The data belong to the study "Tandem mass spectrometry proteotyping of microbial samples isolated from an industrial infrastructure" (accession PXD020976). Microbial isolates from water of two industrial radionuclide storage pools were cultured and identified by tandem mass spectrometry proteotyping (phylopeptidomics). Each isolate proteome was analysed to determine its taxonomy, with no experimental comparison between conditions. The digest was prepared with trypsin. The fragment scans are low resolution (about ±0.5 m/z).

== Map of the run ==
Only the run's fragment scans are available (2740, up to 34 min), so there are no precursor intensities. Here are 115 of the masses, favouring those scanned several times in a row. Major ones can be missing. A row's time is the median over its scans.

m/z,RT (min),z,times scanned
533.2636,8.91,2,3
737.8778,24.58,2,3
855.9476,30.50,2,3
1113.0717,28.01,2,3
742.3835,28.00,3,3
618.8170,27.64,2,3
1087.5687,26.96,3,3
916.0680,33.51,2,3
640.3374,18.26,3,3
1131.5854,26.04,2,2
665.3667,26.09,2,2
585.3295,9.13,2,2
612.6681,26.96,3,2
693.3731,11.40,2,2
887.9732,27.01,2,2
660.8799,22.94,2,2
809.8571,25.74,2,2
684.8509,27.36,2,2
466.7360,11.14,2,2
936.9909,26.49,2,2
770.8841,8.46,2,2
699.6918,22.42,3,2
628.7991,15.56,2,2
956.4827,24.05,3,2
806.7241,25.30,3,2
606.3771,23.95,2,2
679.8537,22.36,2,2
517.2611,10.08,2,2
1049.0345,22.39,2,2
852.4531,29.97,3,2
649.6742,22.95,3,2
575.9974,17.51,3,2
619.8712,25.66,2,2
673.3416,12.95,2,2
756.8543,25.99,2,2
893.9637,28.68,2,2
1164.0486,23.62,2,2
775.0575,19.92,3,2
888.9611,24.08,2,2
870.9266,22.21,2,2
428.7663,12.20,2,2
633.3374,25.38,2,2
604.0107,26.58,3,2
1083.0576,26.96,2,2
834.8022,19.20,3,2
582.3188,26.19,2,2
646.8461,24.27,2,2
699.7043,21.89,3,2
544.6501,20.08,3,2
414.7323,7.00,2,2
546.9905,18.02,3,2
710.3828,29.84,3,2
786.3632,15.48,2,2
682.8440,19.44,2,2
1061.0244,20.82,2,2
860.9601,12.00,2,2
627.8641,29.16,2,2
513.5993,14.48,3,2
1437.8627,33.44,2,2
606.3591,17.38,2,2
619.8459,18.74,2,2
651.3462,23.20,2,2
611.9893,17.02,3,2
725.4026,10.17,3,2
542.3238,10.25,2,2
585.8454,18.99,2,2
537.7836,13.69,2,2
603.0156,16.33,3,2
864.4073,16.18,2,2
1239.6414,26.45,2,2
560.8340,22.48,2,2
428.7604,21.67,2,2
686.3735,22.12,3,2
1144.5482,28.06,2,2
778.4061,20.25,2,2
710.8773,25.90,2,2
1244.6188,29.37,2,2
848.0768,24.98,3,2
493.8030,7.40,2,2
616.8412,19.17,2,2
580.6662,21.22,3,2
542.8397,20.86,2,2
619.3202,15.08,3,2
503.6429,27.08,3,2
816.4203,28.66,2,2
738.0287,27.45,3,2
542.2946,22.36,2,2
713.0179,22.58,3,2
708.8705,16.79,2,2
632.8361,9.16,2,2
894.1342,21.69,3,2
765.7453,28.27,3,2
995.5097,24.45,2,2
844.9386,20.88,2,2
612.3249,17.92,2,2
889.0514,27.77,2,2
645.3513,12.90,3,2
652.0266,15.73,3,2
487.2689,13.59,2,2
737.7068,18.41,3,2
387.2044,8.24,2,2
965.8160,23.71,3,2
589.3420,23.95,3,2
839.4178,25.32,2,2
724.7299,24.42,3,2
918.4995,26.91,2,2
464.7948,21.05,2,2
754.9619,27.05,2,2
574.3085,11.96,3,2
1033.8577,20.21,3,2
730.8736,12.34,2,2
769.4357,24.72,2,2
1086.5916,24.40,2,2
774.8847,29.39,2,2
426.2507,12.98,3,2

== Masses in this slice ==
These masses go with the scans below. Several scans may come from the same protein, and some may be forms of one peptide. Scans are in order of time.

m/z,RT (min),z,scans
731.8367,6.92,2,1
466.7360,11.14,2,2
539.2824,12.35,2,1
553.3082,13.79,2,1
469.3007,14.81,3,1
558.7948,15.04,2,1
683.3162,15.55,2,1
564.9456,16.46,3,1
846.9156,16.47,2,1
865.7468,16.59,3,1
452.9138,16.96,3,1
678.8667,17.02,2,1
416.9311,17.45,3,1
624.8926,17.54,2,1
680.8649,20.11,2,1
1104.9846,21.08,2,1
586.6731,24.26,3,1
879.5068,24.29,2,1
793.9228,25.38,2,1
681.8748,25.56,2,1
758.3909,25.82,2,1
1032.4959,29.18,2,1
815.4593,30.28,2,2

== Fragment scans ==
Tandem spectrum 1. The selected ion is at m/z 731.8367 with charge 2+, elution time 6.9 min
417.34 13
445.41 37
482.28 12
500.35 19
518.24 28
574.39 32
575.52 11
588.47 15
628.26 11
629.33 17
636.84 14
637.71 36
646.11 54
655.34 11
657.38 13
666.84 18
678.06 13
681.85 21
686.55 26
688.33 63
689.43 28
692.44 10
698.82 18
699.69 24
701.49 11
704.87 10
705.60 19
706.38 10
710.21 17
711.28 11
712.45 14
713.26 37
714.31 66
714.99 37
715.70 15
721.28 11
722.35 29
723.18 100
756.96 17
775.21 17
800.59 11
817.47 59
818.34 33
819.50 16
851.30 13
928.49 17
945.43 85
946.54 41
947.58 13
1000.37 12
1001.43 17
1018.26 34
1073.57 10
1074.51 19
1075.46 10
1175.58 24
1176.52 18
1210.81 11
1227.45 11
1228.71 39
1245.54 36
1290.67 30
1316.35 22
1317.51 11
Peak assignments:
- 646.11: y6
- 775.21: y7 +E
- 1018.26: y10 +ADG
- 688.33: b7
- 817.47: b8 +E
- 628.26: y6-H2O
- 629.33: y6-NH3
- 1001.43: y10-NH3
- 723.18: precursor-H2O^2+
- 689.43: b7 iso1
- 818.34: b8 iso1
Ranking:
#1 EEADADGEGKGKEK, probability 30%
#2 anything else, probability 70%

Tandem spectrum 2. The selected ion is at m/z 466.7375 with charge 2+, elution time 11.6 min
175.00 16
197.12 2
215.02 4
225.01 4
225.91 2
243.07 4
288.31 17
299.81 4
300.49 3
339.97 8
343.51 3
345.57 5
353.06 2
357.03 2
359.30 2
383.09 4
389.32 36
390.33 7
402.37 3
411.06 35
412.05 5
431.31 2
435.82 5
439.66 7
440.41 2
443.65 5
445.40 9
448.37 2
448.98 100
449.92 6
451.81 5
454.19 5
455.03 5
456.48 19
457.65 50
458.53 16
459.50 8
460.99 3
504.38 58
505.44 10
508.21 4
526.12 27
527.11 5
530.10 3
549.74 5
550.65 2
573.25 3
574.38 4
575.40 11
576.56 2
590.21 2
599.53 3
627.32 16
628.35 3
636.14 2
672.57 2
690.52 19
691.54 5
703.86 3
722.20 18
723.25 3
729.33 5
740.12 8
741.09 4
Peak assignments:
- 175.00: y1 +R
- 288.31: y2 +L
- 389.32: y3 +T
- 504.38: y4 +D
- 575.40: y5 +A
- 690.52: y6 +D
- 627.32: b6-H2O
- 457.65: precursor-H2O^2+
- 390.33: y3 iso1
- 505.44: y4 iso1
- 576.56: y5 iso1
- 628.35: b6-H2O iso1
- 691.54: y6 iso1
Ranking:
#1 ELDADTLR, probability 99%

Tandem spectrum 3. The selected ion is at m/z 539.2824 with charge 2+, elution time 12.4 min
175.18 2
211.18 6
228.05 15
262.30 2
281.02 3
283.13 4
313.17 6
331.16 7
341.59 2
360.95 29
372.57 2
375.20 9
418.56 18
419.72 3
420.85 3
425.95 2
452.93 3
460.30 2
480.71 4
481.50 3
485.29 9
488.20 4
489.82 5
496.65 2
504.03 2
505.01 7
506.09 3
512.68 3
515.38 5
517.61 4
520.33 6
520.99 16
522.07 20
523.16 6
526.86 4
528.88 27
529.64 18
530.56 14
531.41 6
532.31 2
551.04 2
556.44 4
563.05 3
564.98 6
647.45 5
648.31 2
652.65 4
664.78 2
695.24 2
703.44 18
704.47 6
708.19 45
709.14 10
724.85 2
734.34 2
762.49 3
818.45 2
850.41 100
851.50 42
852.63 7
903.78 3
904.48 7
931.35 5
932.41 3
Peak assignments: no assignments
Ranking: no reliable match

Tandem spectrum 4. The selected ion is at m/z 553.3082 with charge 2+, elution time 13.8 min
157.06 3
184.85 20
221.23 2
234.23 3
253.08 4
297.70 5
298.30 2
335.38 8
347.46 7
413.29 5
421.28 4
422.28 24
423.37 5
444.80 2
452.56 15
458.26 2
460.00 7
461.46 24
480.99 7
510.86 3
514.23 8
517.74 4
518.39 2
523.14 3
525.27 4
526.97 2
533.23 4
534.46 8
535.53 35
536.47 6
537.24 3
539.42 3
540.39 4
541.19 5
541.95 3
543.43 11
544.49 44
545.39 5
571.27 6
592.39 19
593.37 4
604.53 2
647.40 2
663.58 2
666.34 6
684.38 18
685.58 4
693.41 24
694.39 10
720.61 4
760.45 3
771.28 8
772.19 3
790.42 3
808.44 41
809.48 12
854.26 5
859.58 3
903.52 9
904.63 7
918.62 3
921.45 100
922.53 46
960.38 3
Peak assignments:
- 234.23: y2 +SK
- 335.38: y3 +T
- 422.28: y4 +S
- 535.53: y5 +L
- 592.39: y6 +G
- 693.41: y7 +T
- 808.44: y8 +D
- 921.45: y9 +L
- 461.46: y9^2+
- 298.30: b3 +AIL
- 413.29: b4 +D
- 514.23: b5 +T
- 571.27: b6 +G
- 684.38: b7 +L
- 790.42: y8-H2O
- 903.52: y9-H2O
- 666.34: b7-H2O
- 157.06: a2
- 544.49: precursor-H2O^2+
- 423.37: y4 iso1
- 536.47: y5 iso1
- 593.37: y6 iso1
- 694.39: y7 iso1
- 809.48: y8 iso1
- 922.53: y9 iso1
Ranking:
#1 AILDTGLSTSK, probability 99%

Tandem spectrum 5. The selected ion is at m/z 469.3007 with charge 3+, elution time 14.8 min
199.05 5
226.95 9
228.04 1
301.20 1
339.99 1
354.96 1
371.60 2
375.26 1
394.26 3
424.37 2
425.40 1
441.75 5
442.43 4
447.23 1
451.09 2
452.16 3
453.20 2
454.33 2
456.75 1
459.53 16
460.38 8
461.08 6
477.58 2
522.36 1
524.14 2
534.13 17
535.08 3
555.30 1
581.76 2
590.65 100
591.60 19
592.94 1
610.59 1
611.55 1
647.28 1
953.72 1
Peak assignments:
- 441.75: y8^2+
- 534.13: y10^2+ +IA
- 590.65: y11^2+ +I
- 226.95: b2 +LI
- 524.14: b5 +IIA
- 199.05: a2
Ranking:
#1 LIIIAGNTPPLRK, probability 99%

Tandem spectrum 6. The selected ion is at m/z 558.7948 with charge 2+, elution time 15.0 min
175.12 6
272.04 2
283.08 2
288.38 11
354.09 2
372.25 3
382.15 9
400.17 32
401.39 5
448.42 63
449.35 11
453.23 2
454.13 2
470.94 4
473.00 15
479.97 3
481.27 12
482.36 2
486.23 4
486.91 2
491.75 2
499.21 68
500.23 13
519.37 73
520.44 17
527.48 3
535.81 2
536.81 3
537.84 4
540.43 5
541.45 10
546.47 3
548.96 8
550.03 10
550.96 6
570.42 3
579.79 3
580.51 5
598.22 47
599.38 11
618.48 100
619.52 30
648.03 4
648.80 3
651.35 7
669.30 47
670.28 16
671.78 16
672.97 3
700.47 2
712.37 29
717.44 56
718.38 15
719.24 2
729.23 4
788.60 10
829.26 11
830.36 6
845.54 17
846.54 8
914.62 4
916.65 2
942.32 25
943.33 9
Peak assignments: no assignments
Ranking: none found

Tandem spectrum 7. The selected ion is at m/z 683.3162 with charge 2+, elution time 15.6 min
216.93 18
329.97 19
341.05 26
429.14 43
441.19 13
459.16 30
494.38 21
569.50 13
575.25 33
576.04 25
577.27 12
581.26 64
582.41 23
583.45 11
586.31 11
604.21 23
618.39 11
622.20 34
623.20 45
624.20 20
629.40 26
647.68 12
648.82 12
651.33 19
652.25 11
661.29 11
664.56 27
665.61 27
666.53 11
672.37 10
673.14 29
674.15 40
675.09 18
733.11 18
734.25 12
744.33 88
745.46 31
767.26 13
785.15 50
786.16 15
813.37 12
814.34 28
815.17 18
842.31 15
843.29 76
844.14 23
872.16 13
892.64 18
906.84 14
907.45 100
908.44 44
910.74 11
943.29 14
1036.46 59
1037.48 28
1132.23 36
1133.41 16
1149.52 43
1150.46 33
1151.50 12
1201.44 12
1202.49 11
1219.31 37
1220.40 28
Peak assignments:
- 581.26: y5
- 744.33: y6 +Y
- 907.45: y7 +Y
- 1036.46: y8 +E
- 1149.52: y9 +L
- 575.25: y9^2+
- 459.16: b4
- 622.20: b5 +Y
- 785.15: b6 +Y
- 441.19: b4-H2O
- 604.21: b5-H2O
- 767.26: b6-H2O
- 1201.44: b10-H2O
- 674.15: precursor-H2O^2+
- 582.41: y5 iso1
- 745.46: y6 iso1
- 786.16: b6 iso1
- 908.44: y7 iso1
- 1037.48: y8 iso1
- 1150.46: y9 iso1
- 1202.49: b10-H2O iso1
Ranking:
#1 SELEYYSM[Oxidation]LSK, probability 99%

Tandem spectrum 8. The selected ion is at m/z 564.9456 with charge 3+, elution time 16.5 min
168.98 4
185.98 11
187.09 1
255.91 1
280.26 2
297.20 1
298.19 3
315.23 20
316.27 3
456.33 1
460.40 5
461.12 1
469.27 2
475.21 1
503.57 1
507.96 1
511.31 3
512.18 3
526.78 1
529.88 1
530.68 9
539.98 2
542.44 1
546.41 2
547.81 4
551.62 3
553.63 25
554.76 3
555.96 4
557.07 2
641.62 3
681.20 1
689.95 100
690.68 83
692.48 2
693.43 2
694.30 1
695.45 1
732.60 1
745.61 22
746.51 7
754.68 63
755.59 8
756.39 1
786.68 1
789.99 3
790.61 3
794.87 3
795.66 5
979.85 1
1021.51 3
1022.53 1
Peak assignments:
- 1021.51: y9
- 511.31: y9^2+
- 641.62: y11^2+ +FI
- 689.95: y12^2+ +P
- 460.40: y12^3+
- 754.68: y13^2+ +E
- 789.99: y14^2+ +A
- 185.98: b2 +NA
- 315.23: b3 +E
- 745.61: y13-H2O^2+
- 168.98: b2-NH3
- 298.19: b3-NH3
- 1022.53: y9 iso1
Ranking:
#1 NAEPFIPDAFDSNKK, probability 90%

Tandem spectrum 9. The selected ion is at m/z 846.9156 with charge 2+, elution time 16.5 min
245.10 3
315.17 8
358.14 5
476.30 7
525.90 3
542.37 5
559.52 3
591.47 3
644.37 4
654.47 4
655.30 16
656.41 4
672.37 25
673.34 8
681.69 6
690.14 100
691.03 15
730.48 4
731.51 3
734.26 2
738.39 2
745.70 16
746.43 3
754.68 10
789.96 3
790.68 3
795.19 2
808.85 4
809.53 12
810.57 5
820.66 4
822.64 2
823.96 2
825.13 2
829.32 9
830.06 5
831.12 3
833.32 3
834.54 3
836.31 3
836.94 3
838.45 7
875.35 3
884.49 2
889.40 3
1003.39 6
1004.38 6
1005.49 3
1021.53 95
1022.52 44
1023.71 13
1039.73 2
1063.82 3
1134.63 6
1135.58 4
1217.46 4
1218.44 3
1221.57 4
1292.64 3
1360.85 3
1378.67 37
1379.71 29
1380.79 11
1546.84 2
Same neutral mass as scan 8, in a different charge state and at about the same time. The peaks in common include that scan's b3, y9, y12^2+, y13^2+ and y14^2+.
Peak assignments:
- 476.30: y4
- 591.47: y5 +D
- 738.39: y6 +F
- 809.53: y7 +A
- 1021.53: y9 +PD
- 1134.63: y10 +I
- 1378.67: y12 +PF
- 690.14: y12^2+
- 754.68: y13^2+ +E
- 789.96: y14^2+ +A
- 315.17: b3 +NAE
- 672.37: b6 +PFI
- 884.49: b8 +PD
- 1217.46: b11 +AFD
- 1546.84: b14 +SNK
- 745.70: y13-H2O^2+
- 542.37: b5-NH3
- 654.47: b6-H2O
- 655.30: b6-NH3
- 644.37: a6
- 656.41: b6-NH3 iso1
- 673.34: b6 iso1
- 810.57: y7 iso1
- 1022.52: y9 iso1
- 1135.58: y10 iso1
- 1218.44: b11 iso1
- 1379.71: y12 iso1
Ranking:
#1 NAEPFIPDAFDSNKK, probability 99%

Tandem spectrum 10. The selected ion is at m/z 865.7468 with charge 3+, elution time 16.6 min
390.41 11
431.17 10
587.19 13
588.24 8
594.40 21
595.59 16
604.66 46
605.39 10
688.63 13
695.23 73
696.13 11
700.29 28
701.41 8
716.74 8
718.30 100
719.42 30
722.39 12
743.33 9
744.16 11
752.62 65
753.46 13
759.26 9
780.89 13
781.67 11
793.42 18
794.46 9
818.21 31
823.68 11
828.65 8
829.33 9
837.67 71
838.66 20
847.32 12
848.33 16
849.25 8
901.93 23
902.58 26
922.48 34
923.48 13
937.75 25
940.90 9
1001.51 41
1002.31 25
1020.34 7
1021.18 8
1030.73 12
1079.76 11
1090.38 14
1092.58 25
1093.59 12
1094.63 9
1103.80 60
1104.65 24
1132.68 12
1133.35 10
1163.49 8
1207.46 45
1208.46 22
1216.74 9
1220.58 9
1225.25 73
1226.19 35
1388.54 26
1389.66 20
Peak assignments:
- 390.41: y3 +GWK
- 594.40: y5 +GF
- 722.39: y6 +Q
- 793.42: y7 +A
- 922.48: y8 +E
- 1092.58: y10 +GI
- 1163.49: y11 +A
- 1220.58: y12 +G
- 1388.54: y14 +PA
- 695.23: y14^2+
- 759.26: y15^2+ +E
- 823.68: y17^2+ +GA
- 1079.76: y22^2+
- 1207.46: b13
- 604.66: b13^2+
- 688.63: b15^2+ +PA
- 716.74: b16^2+ +G
- 752.62: b17^2+ +A
- 780.89: b18^2+ +G
- 837.67: b19^2+ +I
- 901.93: b20^2+ +E
- 937.75: b21^2+ +A
- 1001.51: b22^2+ +Q
- 1103.80: b24^2+ +GF
- 1225.25: b26^2+ +GW
- 743.33: b17-H2O^2+
- 828.65: b19-H2O^2+
- 1021.18: b23-H2O^2+
- 794.46: y7 iso1
- 923.48: y8 iso1
- 1093.59: y10 iso1
- 1208.46: b13 iso1
- 1389.66: y14 iso1
Ranking:
#1 THGAAPDSNVGAEPAGAGIEAQGFGWK, probability 99%

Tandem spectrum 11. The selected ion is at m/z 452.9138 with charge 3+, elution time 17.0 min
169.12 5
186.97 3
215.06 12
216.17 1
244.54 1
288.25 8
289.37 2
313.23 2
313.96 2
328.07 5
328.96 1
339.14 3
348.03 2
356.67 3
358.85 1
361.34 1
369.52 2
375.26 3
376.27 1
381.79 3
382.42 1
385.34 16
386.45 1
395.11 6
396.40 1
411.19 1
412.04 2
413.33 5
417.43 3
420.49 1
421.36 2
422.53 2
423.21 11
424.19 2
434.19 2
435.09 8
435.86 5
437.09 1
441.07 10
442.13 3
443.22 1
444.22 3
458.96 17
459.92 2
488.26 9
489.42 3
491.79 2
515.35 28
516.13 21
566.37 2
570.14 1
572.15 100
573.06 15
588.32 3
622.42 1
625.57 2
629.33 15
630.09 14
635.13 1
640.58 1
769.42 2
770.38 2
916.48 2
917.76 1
Peak assignments:
- 288.25: y2 +LR
- 488.26: y4 +AE
- 313.23: y5^2+ +H
- 356.67: y6^2+ +S
- 385.34: y7^2+ +G
- 458.96: y8^2+ +F
- 515.35: y9^2+ +I
- 572.15: y10^2+ +L
- 629.33: y11^2+ +D
- 215.06: b2 +VD
- 328.07: b3 +L
- 441.07: b4 +I
- 588.32: b5 +F
- 435.09: b8^2+ +GSH
- 423.21: b4-H2O
- 186.97: a2
- 424.19: b4-H2O iso1
- 442.13: b4 iso1
- 489.42: y4 iso1
Ranking:
#1 VDLIFGSHAELR, probability 99%

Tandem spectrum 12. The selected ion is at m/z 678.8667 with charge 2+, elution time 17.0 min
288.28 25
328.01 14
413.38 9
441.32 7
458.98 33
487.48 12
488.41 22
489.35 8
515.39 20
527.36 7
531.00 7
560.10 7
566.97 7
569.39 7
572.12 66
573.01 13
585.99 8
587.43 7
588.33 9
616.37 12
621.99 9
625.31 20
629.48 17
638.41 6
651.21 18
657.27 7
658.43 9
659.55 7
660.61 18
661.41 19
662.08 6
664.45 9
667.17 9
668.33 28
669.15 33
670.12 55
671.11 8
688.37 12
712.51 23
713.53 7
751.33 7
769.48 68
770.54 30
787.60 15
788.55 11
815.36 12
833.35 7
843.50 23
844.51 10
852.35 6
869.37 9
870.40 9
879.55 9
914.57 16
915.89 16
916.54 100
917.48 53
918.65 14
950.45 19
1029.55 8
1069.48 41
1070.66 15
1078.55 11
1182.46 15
Same neutral mass as scan 11, in a different charge state and at about the same time. Recurring here: that scan's b4, b5, y2, y4, y8^2+, y9^2+, y10^2+ and y11^2+.
Peak assignments:
- 288.28: y2 +LR
- 488.41: y4 +AE
- 625.31: y5 +H
- 712.51: y6 +S
- 769.48: y7 +G
- 916.54: y8 +F
- 458.98: y8^2+
- 1029.55: y9 +I
- 515.39: y9^2+
- 572.12: y10^2+ +L
- 629.48: y11^2+ +D
- 328.01: b3 +VDL
- 441.32: b4 +I
- 588.33: b5 +F
- 869.37: b8 +GSH
- 1069.48: b10 +AE
- 751.33: y7-H2O
- 413.38: a4
- 670.12: precursor-H2O^2+
- 489.35: y4 iso1
- 713.53: y6 iso1
- 770.54: y7 iso1
- 917.48: y8 iso1
- 1070.66: b10 iso1
Ranking:
#1 VDLIFGSHAELR, probability 99%

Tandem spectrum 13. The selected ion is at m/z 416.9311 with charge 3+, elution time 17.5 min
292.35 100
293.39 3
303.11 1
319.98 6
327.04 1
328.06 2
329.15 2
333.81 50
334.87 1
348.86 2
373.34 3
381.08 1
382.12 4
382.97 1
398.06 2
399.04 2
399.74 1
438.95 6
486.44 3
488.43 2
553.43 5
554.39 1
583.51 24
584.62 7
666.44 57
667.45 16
Peak assignments:
- 373.34: y3 +VVR
- 486.44: y4 +L
- 583.51: y5 +P
- 292.35: y5^2+
- 348.86: y6^2+ +I
- 553.43: b5
- 666.44: b6 +I
- 333.81: b6^2+
- 438.95: b8^2+ +PL
- 554.39: b5 iso1
- 584.62: y5 iso1
- 667.45: b6 iso1
Ranking:
#1 GRLPEIPLVVR, probability 99%

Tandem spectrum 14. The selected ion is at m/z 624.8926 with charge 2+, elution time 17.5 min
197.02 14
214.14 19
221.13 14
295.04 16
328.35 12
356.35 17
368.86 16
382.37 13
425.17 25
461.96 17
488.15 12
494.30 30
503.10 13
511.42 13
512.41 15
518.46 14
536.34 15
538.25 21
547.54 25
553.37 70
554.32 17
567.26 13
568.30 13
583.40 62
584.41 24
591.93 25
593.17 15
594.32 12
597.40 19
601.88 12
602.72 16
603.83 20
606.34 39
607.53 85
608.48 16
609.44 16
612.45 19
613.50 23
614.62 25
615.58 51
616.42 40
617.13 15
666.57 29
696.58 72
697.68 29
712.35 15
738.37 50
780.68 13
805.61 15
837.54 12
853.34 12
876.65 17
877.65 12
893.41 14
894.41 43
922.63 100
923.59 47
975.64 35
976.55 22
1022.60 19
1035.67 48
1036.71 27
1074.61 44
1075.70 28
The same neutral mass as scan 13, in a different charge state and at about the same time. Shared peaks include scan 13's b5, b6 and y5.
Peak assignments:
- 583.40: y5
- 696.58: y6 +I
- 922.63: y8 +PE
- 461.96: y8^2+
- 1035.67: y9 +L
- 518.46: y9^2+
- 214.14: b2 +GR
- 553.37: b5 +LPE
- 666.57: b6 +I
- 876.65: b8 +PL
- 975.64: b9 +V
- 1074.61: b10 +V
- 536.34: b5-NH3
- 554.32: b5 iso1
- 584.41: y5 iso1
- 697.68: y6 iso1
- 877.65: b8 iso1
- 923.59: y8 iso1
- 976.55: b9 iso1
- 1036.71: y9 iso1
- 1075.70: b10 iso1
Ranking:
#1 GRLPEIPLVVR, probability 99%

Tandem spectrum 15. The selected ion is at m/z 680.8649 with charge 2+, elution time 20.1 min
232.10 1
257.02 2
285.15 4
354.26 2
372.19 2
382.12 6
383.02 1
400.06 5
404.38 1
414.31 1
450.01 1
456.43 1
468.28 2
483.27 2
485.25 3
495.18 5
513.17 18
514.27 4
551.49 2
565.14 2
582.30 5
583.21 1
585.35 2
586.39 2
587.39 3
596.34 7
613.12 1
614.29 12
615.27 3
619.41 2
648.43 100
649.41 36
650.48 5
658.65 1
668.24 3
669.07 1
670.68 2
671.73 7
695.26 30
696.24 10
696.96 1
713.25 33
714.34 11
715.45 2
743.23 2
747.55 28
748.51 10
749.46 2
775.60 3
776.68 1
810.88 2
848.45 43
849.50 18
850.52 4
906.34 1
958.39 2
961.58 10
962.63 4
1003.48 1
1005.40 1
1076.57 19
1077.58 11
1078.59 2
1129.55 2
Peak assignments:
- 648.43: y6
- 747.55: y7 +V
- 848.45: y8 +T
- 513.17: b6
- 614.29: b7 +T
- 713.25: b8 +V
- 285.15: y3-H2O
- 495.18: b6-H2O
- 596.34: b7-H2O
- 695.26: b8-H2O
- 485.25: a6
- 514.27: b6 iso1
- 615.27: b7 iso1
- 649.41: y6 iso1
- 696.24: b8-H2O iso1
- 714.34: b8 iso1
- 748.51: y7 iso1
- 849.50: y8 iso1
Ranking:
#1 GAGIDVTVPFTAGR, probability 99%

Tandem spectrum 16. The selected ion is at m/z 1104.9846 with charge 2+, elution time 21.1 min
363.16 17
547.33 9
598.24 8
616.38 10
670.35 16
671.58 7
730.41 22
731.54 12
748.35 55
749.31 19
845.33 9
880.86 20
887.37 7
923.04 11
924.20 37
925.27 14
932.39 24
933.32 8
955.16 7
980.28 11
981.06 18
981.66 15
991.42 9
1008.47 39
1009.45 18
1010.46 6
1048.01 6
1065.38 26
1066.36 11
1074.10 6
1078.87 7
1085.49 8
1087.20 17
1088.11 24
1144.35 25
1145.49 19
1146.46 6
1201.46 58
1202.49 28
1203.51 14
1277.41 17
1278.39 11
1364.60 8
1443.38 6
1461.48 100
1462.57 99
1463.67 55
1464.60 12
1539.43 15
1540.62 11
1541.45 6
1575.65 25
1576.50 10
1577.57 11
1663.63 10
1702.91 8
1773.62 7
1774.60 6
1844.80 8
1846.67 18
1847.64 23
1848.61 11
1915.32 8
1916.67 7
Peak assignments:
- 670.35: y6
- 932.39: y8 +FD
- 1201.46: y11 +GPD
- 1364.60: y12 +Y
- 1461.48: y13 +P
- 1575.65: y14 +N
- 1846.67: y17 +PSS
- 924.20: y17^2+
- 981.06: y18^2+ +N
- 363.16: b3 +[Gln->pyro-Glu]-QHN
- 547.33: b5 +PS
- 748.35: b7 +SN
- 845.33: b8 +P
- 1008.47: b9 +Y
- 1065.38: b10 +G
- 1277.41: b12 +PD
- 1539.43: b14 +FD
- 1773.62: b16 +YA
- 887.37: b16^2+
- 1844.80: b17 +A
- 923.04: b17^2+
- 616.38: b6-H2O
- 730.41: b7-H2O
- 991.42: b9-NH3
- 980.28: a9
- 1144.35: y10 or b11-H2O
- 731.54: b7-H2O iso1
- 749.31: b7 iso1
- 933.32: y8 iso1
- 1009.45: b9 iso1
- 1066.36: b10 iso1
- 1202.49: y11 iso1
- 1278.39: b12 iso1
- 1462.57: y13 iso1
- 1540.62: b14 iso1
- 1576.50: y14 iso1
- 1774.60: b16 iso1
- 1847.64: y17 iso1
Ranking:
#1 [Gln->pyro-Glu]-QHNPSSNPYGPDFDYAAAFK, probability 99%

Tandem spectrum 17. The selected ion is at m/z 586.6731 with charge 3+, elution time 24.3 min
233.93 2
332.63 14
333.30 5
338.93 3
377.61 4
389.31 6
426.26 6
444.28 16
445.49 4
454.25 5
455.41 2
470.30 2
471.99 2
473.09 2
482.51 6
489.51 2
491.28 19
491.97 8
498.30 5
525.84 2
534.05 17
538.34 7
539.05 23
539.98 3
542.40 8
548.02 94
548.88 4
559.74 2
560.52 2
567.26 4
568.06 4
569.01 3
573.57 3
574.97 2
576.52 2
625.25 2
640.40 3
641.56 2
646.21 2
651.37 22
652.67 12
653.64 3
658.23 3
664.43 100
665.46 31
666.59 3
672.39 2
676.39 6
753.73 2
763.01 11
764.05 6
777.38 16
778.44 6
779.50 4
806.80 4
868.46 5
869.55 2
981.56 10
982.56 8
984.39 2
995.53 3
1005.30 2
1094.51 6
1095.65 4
Peak assignments:
- 454.25: y4
- 567.26: y5 +L
- 664.43: y6 +P
- 332.63: y6^2+
- 777.38: y7 +L
- 444.28: b4
- 640.40: b6 +PV
- 868.46: b8 +LD
- 981.56: b9 +L
- 491.28: b9^2+
- 1094.51: b10 +L
- 548.02: b10^2+
- 652.67: b12^2+ +PL
- 763.01: b14^2+ +GY
- 539.05: b10-H2O^2+
- 665.46: y6 iso1
- 778.44: y7 iso1
- 869.55: b8 iso1
- 982.56: b9 iso1
- 1095.65: b10 iso1
Ranking:
#1 KDTVPVLDLLPLGYSK, probability 99%

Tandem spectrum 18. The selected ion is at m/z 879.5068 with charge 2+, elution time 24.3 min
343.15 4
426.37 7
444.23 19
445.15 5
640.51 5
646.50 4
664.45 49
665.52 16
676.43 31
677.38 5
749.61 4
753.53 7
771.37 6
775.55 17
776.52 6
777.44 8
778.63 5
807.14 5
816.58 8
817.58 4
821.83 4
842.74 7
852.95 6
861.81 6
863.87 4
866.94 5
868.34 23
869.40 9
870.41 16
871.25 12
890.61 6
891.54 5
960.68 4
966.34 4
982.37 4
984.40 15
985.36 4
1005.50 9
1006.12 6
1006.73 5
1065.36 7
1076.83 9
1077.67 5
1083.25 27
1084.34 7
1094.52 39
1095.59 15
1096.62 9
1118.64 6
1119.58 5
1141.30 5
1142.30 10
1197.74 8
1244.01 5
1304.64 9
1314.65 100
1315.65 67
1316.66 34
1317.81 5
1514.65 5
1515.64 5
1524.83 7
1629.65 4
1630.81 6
Same neutral mass as scan 17, at another charge and at about the same time. Recurring here: that scan's b4, b8, b10, y6 and y7.
Peak assignments:
- 664.45: y6
- 777.44: y7 +L
- 890.61: y8 +L
- 1005.50: y9 +D
- 1118.64: y10 +L
- 1314.65: y12 +PV
- 444.23: b4
- 753.53: b7 +PVL
- 868.34: b8 +D
- 1094.52: b10 +LL
- 1304.64: b12 +PL
- 1524.83: b14 +GY
- 870.41: precursor-H2O^2+
- 445.15: b4 iso1
- 665.52: y6 iso1
- 778.63: y7 iso1
- 869.40: b8 iso1
- 1095.59: b10 iso1
- 1119.58: y10 iso1
- 1315.65: y12 iso1
Ranking:
#1 KDTVPVLDLLPLGYSK, probability 99%

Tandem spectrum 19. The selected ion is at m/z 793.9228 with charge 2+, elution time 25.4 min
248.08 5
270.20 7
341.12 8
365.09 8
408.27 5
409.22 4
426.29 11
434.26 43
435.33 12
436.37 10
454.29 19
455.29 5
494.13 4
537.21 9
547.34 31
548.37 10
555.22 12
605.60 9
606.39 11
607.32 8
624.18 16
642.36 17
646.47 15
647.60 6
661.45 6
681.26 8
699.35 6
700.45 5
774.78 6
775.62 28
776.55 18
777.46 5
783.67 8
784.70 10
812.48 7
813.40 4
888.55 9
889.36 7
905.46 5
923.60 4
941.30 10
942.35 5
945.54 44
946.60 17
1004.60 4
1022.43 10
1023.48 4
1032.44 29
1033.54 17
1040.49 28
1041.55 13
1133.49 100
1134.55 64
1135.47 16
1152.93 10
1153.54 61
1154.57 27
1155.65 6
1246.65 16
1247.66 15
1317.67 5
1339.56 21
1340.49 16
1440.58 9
Peak assignments:
- 248.08: y2 +TK
- 434.26: y3 +W
- 547.34: y4 +I
- 646.47: y5 +V
- 775.62: y6 +E
- 888.55: y7 +L
- 945.54: y8 +G
- 1032.44: y9 +S
- 1133.49: y10 +T
- 1246.65: y11 +I
- 1317.67: y12 +A
- 270.20: b3 +GPD
- 341.12: b4 +A
- 454.29: b5 +I
- 555.22: b6 +T
- 642.36: b7 +S
- 699.35: b8 +G
- 812.48: b9 +L
- 941.30: b10 +E
- 1040.49: b11 +V
- 1153.54: b12 +I
- 1339.56: b13 +W
- 1440.58: b14 +T
- 537.21: b6-H2O
- 681.26: b8-H2O
- 923.60: b10-H2O
- 1022.43: b11-H2O
- 426.29: a5
- 624.18: b7-H2O or y11^2+
- 435.33: y3 iso1
- 455.29: b5 iso1
- 548.37: y4 iso1
- 647.60: y5 iso1
- 776.55: y6 iso1
- 813.40: b9 iso1
- 942.35: b10 iso1
- 946.60: y8 iso1
- 1023.48: b11-H2O iso1
- 1033.54: y9 iso1
- 1041.55: b11 iso1
- 1134.55: y10 iso1
- 1154.57: b12 iso1
- 1247.66: y11 iso1
- 1340.49: b13 iso1
Ranking:
#1 GPDAITSGLEVIWTK, probability 99%

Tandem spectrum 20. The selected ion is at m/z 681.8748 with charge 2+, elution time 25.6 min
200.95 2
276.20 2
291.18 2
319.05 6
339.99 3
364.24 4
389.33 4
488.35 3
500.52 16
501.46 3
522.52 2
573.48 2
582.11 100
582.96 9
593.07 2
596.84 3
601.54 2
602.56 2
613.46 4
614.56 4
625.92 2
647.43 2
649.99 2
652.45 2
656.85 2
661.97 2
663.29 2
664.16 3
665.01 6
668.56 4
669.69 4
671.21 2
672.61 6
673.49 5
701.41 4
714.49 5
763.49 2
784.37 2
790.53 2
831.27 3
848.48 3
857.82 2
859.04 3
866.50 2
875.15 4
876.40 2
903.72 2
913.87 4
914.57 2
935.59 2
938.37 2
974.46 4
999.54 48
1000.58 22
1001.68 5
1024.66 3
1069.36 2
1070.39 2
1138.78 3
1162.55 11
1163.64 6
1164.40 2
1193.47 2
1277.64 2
Peak assignments:
- 276.20: y2 +TR
- 389.33: y3 +I
- 488.35: y4 +V
- 601.54: y5 +I
- 999.54: y8 +PWD
- 500.52: y8^2+
- 1162.55: y9 +Y
- 582.11: y9^2+
- 200.95: b2 +SI
- 364.24: b3 +Y
- 974.46: b8
- 1000.58: y8 iso1
- 1163.64: y9 iso1
Ranking:
#1 SIYPWDIVITR, probability 99%

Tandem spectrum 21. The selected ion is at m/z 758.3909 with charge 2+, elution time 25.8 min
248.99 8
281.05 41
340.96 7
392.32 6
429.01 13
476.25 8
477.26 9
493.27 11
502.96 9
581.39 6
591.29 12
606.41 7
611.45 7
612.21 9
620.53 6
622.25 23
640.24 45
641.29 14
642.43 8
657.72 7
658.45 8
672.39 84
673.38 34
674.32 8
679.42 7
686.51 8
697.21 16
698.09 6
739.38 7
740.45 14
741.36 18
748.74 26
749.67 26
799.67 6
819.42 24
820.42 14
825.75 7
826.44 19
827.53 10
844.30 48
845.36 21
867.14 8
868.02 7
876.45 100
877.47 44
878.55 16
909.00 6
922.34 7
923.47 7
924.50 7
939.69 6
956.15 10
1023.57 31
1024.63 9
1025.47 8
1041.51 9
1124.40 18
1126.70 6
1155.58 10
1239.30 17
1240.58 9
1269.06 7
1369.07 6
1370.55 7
Peak assignments:
- 476.25: y4
- 672.39: y6 +PV
- 819.42: y7 +F
- 876.45: y8 +G
- 1023.57: y9 +F
- 1124.40: y10 +T
- 620.53: y11^2+ +D
- 392.32: b3 +LYD
- 493.27: b4 +T
- 640.24: b5 +F
- 697.21: b6 +G
- 844.30: b7 +F
- 1155.58: b10 +PVD
- 611.45: y11-H2O^2+
- 622.25: b5-H2O
- 679.42: b6-H2O
- 826.44: b7-H2O
- 248.99: a2
- 612.21: a5
- 1240.58: a11
- 749.67: precursor-H2O^2+
- 641.29: b5 iso1
- 673.38: y6 iso1
- 698.09: b6 iso1
- 820.42: y7 iso1
- 827.53: b7-H2O iso1
- 845.36: b7 iso1
- 877.47: y8 iso1
- 1024.63: y9 iso1
Ranking:
#1 LYDTFGFPVDLTK, probability 99%

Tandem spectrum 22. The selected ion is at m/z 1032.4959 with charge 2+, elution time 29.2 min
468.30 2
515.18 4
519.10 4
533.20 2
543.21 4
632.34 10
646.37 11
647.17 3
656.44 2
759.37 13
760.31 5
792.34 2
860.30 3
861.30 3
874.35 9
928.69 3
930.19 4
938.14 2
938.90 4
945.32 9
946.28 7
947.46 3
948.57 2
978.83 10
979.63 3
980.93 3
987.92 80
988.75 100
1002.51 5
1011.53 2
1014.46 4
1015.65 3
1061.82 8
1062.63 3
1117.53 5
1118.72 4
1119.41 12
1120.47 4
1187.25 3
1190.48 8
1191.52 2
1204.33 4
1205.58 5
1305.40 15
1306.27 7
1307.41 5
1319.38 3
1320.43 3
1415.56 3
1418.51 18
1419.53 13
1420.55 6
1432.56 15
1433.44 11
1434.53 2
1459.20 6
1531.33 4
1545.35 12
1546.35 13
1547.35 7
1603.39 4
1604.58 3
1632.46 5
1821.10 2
Peak assignments:
- 519.10: y5
- 632.34: y6 +L
- 860.30: y8 +DI
- 1119.41: y11 +GDS
- 1190.48: y12 +A
- 1305.40: y13 +D
- 1418.51: y14 +L
- 533.20: b5
- 646.37: b6 +I
- 759.37: b7 +L
- 874.35: b8 +D
- 945.32: b9 +A
- 1002.51: b10 +G
- 1117.53: b11 +D
- 1204.33: b12 +S
- 1319.38: b13 +D
- 1432.56: b14 +I
- 515.18: b5-H2O
- 760.31: b7 iso1
- 1118.72: b11 iso1
- 1120.47: y11 iso1
- 1191.52: y12 iso1
- 1306.27: y13 iso1
- 1320.43: b13 iso1
- 1419.53: y14 iso1
- 1433.44: b14 iso1
Ranking:
#1 C[Carbamidomethyl]STLAILDAGDSDILSDQVA, probability 99%

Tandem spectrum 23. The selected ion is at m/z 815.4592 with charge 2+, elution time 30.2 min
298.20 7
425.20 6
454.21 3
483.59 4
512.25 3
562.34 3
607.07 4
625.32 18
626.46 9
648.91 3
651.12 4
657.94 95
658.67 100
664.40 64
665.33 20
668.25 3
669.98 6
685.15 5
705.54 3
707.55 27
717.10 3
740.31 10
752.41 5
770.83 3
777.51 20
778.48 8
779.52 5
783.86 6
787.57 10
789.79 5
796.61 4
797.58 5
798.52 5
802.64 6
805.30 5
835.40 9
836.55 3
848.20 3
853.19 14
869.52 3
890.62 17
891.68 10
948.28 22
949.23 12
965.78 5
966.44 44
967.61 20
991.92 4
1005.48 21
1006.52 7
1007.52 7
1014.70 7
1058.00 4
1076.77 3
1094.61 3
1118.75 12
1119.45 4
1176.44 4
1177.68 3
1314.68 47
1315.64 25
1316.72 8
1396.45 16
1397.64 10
Relative to scan 17, this peptide measures about 128.09 Da lighter. Recurring here: scan 17's y4, y6 and y7. Shifted by that mass: that scan's b6 to 512.25 (b5 here), b8 to 740.31 (b7 here), b9 to 853.19 (b8 here), b10 to 966.44 (b9 here).
Peak assignments:
- 454.21: y4
- 664.40: y6 +PL
- 777.51: y7 +L
- 890.62: y8 +L
- 1005.48: y9 +D
- 1118.75: y10 +L
- 1314.68: y12 +PV
- 657.94: y12^2+
- 707.55: y13^2+ +V
- 512.25: b5
- 625.32: b6 +L
- 740.31: b7 +D
- 853.19: b8 +L
- 966.44: b9 +L
- 1176.44: b11 +PL
- 298.20: b3-H2O
- 835.40: b8-H2O
- 948.28: b9-H2O
- 626.46: b6 iso1
- 665.33: y6 iso1
- 778.48: y7 iso1
- 836.55: b8-H2O iso1
- 891.68: y8 iso1
- 949.23: b9-H2O iso1
- 967.61: b9 iso1
- 1006.52: y9 iso1
- 1315.64: y12 iso1
Ranking:
#1 DTVPVLDLLPLGYSK, probability 99%

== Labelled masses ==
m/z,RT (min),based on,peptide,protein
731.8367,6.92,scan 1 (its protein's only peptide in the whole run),EEADADGEGKGKEK (only a guess),"Mitochondrial chaperone bcs1 (A0A168B018), if the peptide is right (rests on one peptide)"
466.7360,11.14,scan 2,ELDADTLR,60S ribosomal protein L5 (CPR4) (A0A162MYP4)
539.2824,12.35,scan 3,unlabelled,-
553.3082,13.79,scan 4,AILDTGLSTSK,katG
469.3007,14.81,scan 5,LIIIAGNTPPLRK,Ribosomal protein L30 (A0A162LR12)
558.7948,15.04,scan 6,unlabelled,-
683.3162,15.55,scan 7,SELEYYSM[Oxidation]LSK,Ribosomal protein L30 (A0A162LR12)
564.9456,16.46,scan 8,NAEPFIPDAFDSNKK,katG
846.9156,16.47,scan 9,NAEPFIPDAFDSNKK,katG
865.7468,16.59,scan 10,THGAAPDSNVGAEPAGAGIEAQGFGWK,katG
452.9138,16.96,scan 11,VDLIFGSHAELR,katG
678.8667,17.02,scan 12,VDLIFGSHAELR,katG
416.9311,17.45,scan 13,GRLPEIPLVVR,Large ribosomal subunit protein uL15 (A0A168KP62)
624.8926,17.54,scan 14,GRLPEIPLVVR,Large ribosomal subunit protein uL15 (A0A168KP62)
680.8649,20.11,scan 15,GAGIDVTVPFTAGR,katG
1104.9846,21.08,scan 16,[Gln->pyro-Glu]-QHNPSSNPYGPDFDYAAAFK,katG
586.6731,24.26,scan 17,KDTVPVLDLLPLGYSK,Large ribosomal subunit protein uL15 (A0A168KP62)
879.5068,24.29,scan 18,KDTVPVLDLLPLGYSK,Large ribosomal subunit protein uL15 (A0A168KP62)
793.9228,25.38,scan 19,GPDAITSGLEVIWTK,katG
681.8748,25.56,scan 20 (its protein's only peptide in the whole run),SIYPWDIVITR,Eukaryotic translation initiation factor 3 subunit D (A0A168IR47) (rests on one peptide)
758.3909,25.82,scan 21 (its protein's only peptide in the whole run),LYDTFGFPVDLTK,ALA1 (rests on one peptide)
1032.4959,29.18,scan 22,C[Carbamidomethyl]STLAILDAGDSDILSDQVA,Ribosomal protein L30 (A0A162LR12)
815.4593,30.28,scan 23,DTVPVLDLLPLGYSK,Large ribosomal subunit protein uL15 (A0A168KP62)

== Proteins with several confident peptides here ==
- Scans 4, 8, 9, 10, 11, 12, 15, 16 and 19: 7 peptides of Catalase-peroxidase (katG, A0A168G2H1, Akanthomyces lecanii). These scans cover residues 61-80, 291-317, 325-339, 373-387, 476-486, 572-585 and 709-720 of its 762 residues.
- Scans 5, 7 and 22: 3 peptides of Ribosomal protein L30 (LEL_07925, A0A162LR12, Akanthomyces lecanii). These scans cover residues 45-68 and 91-110 of its 110 residues.
- Scans 13, 14, 17, 18 and 23: 3 peptides of Large ribosomal subunit protein uL15 (LEL_01498, A0A168KP62, Akanthomyces lecanii). These scans cover residues 96-111 and 116-126 of its 149 residues.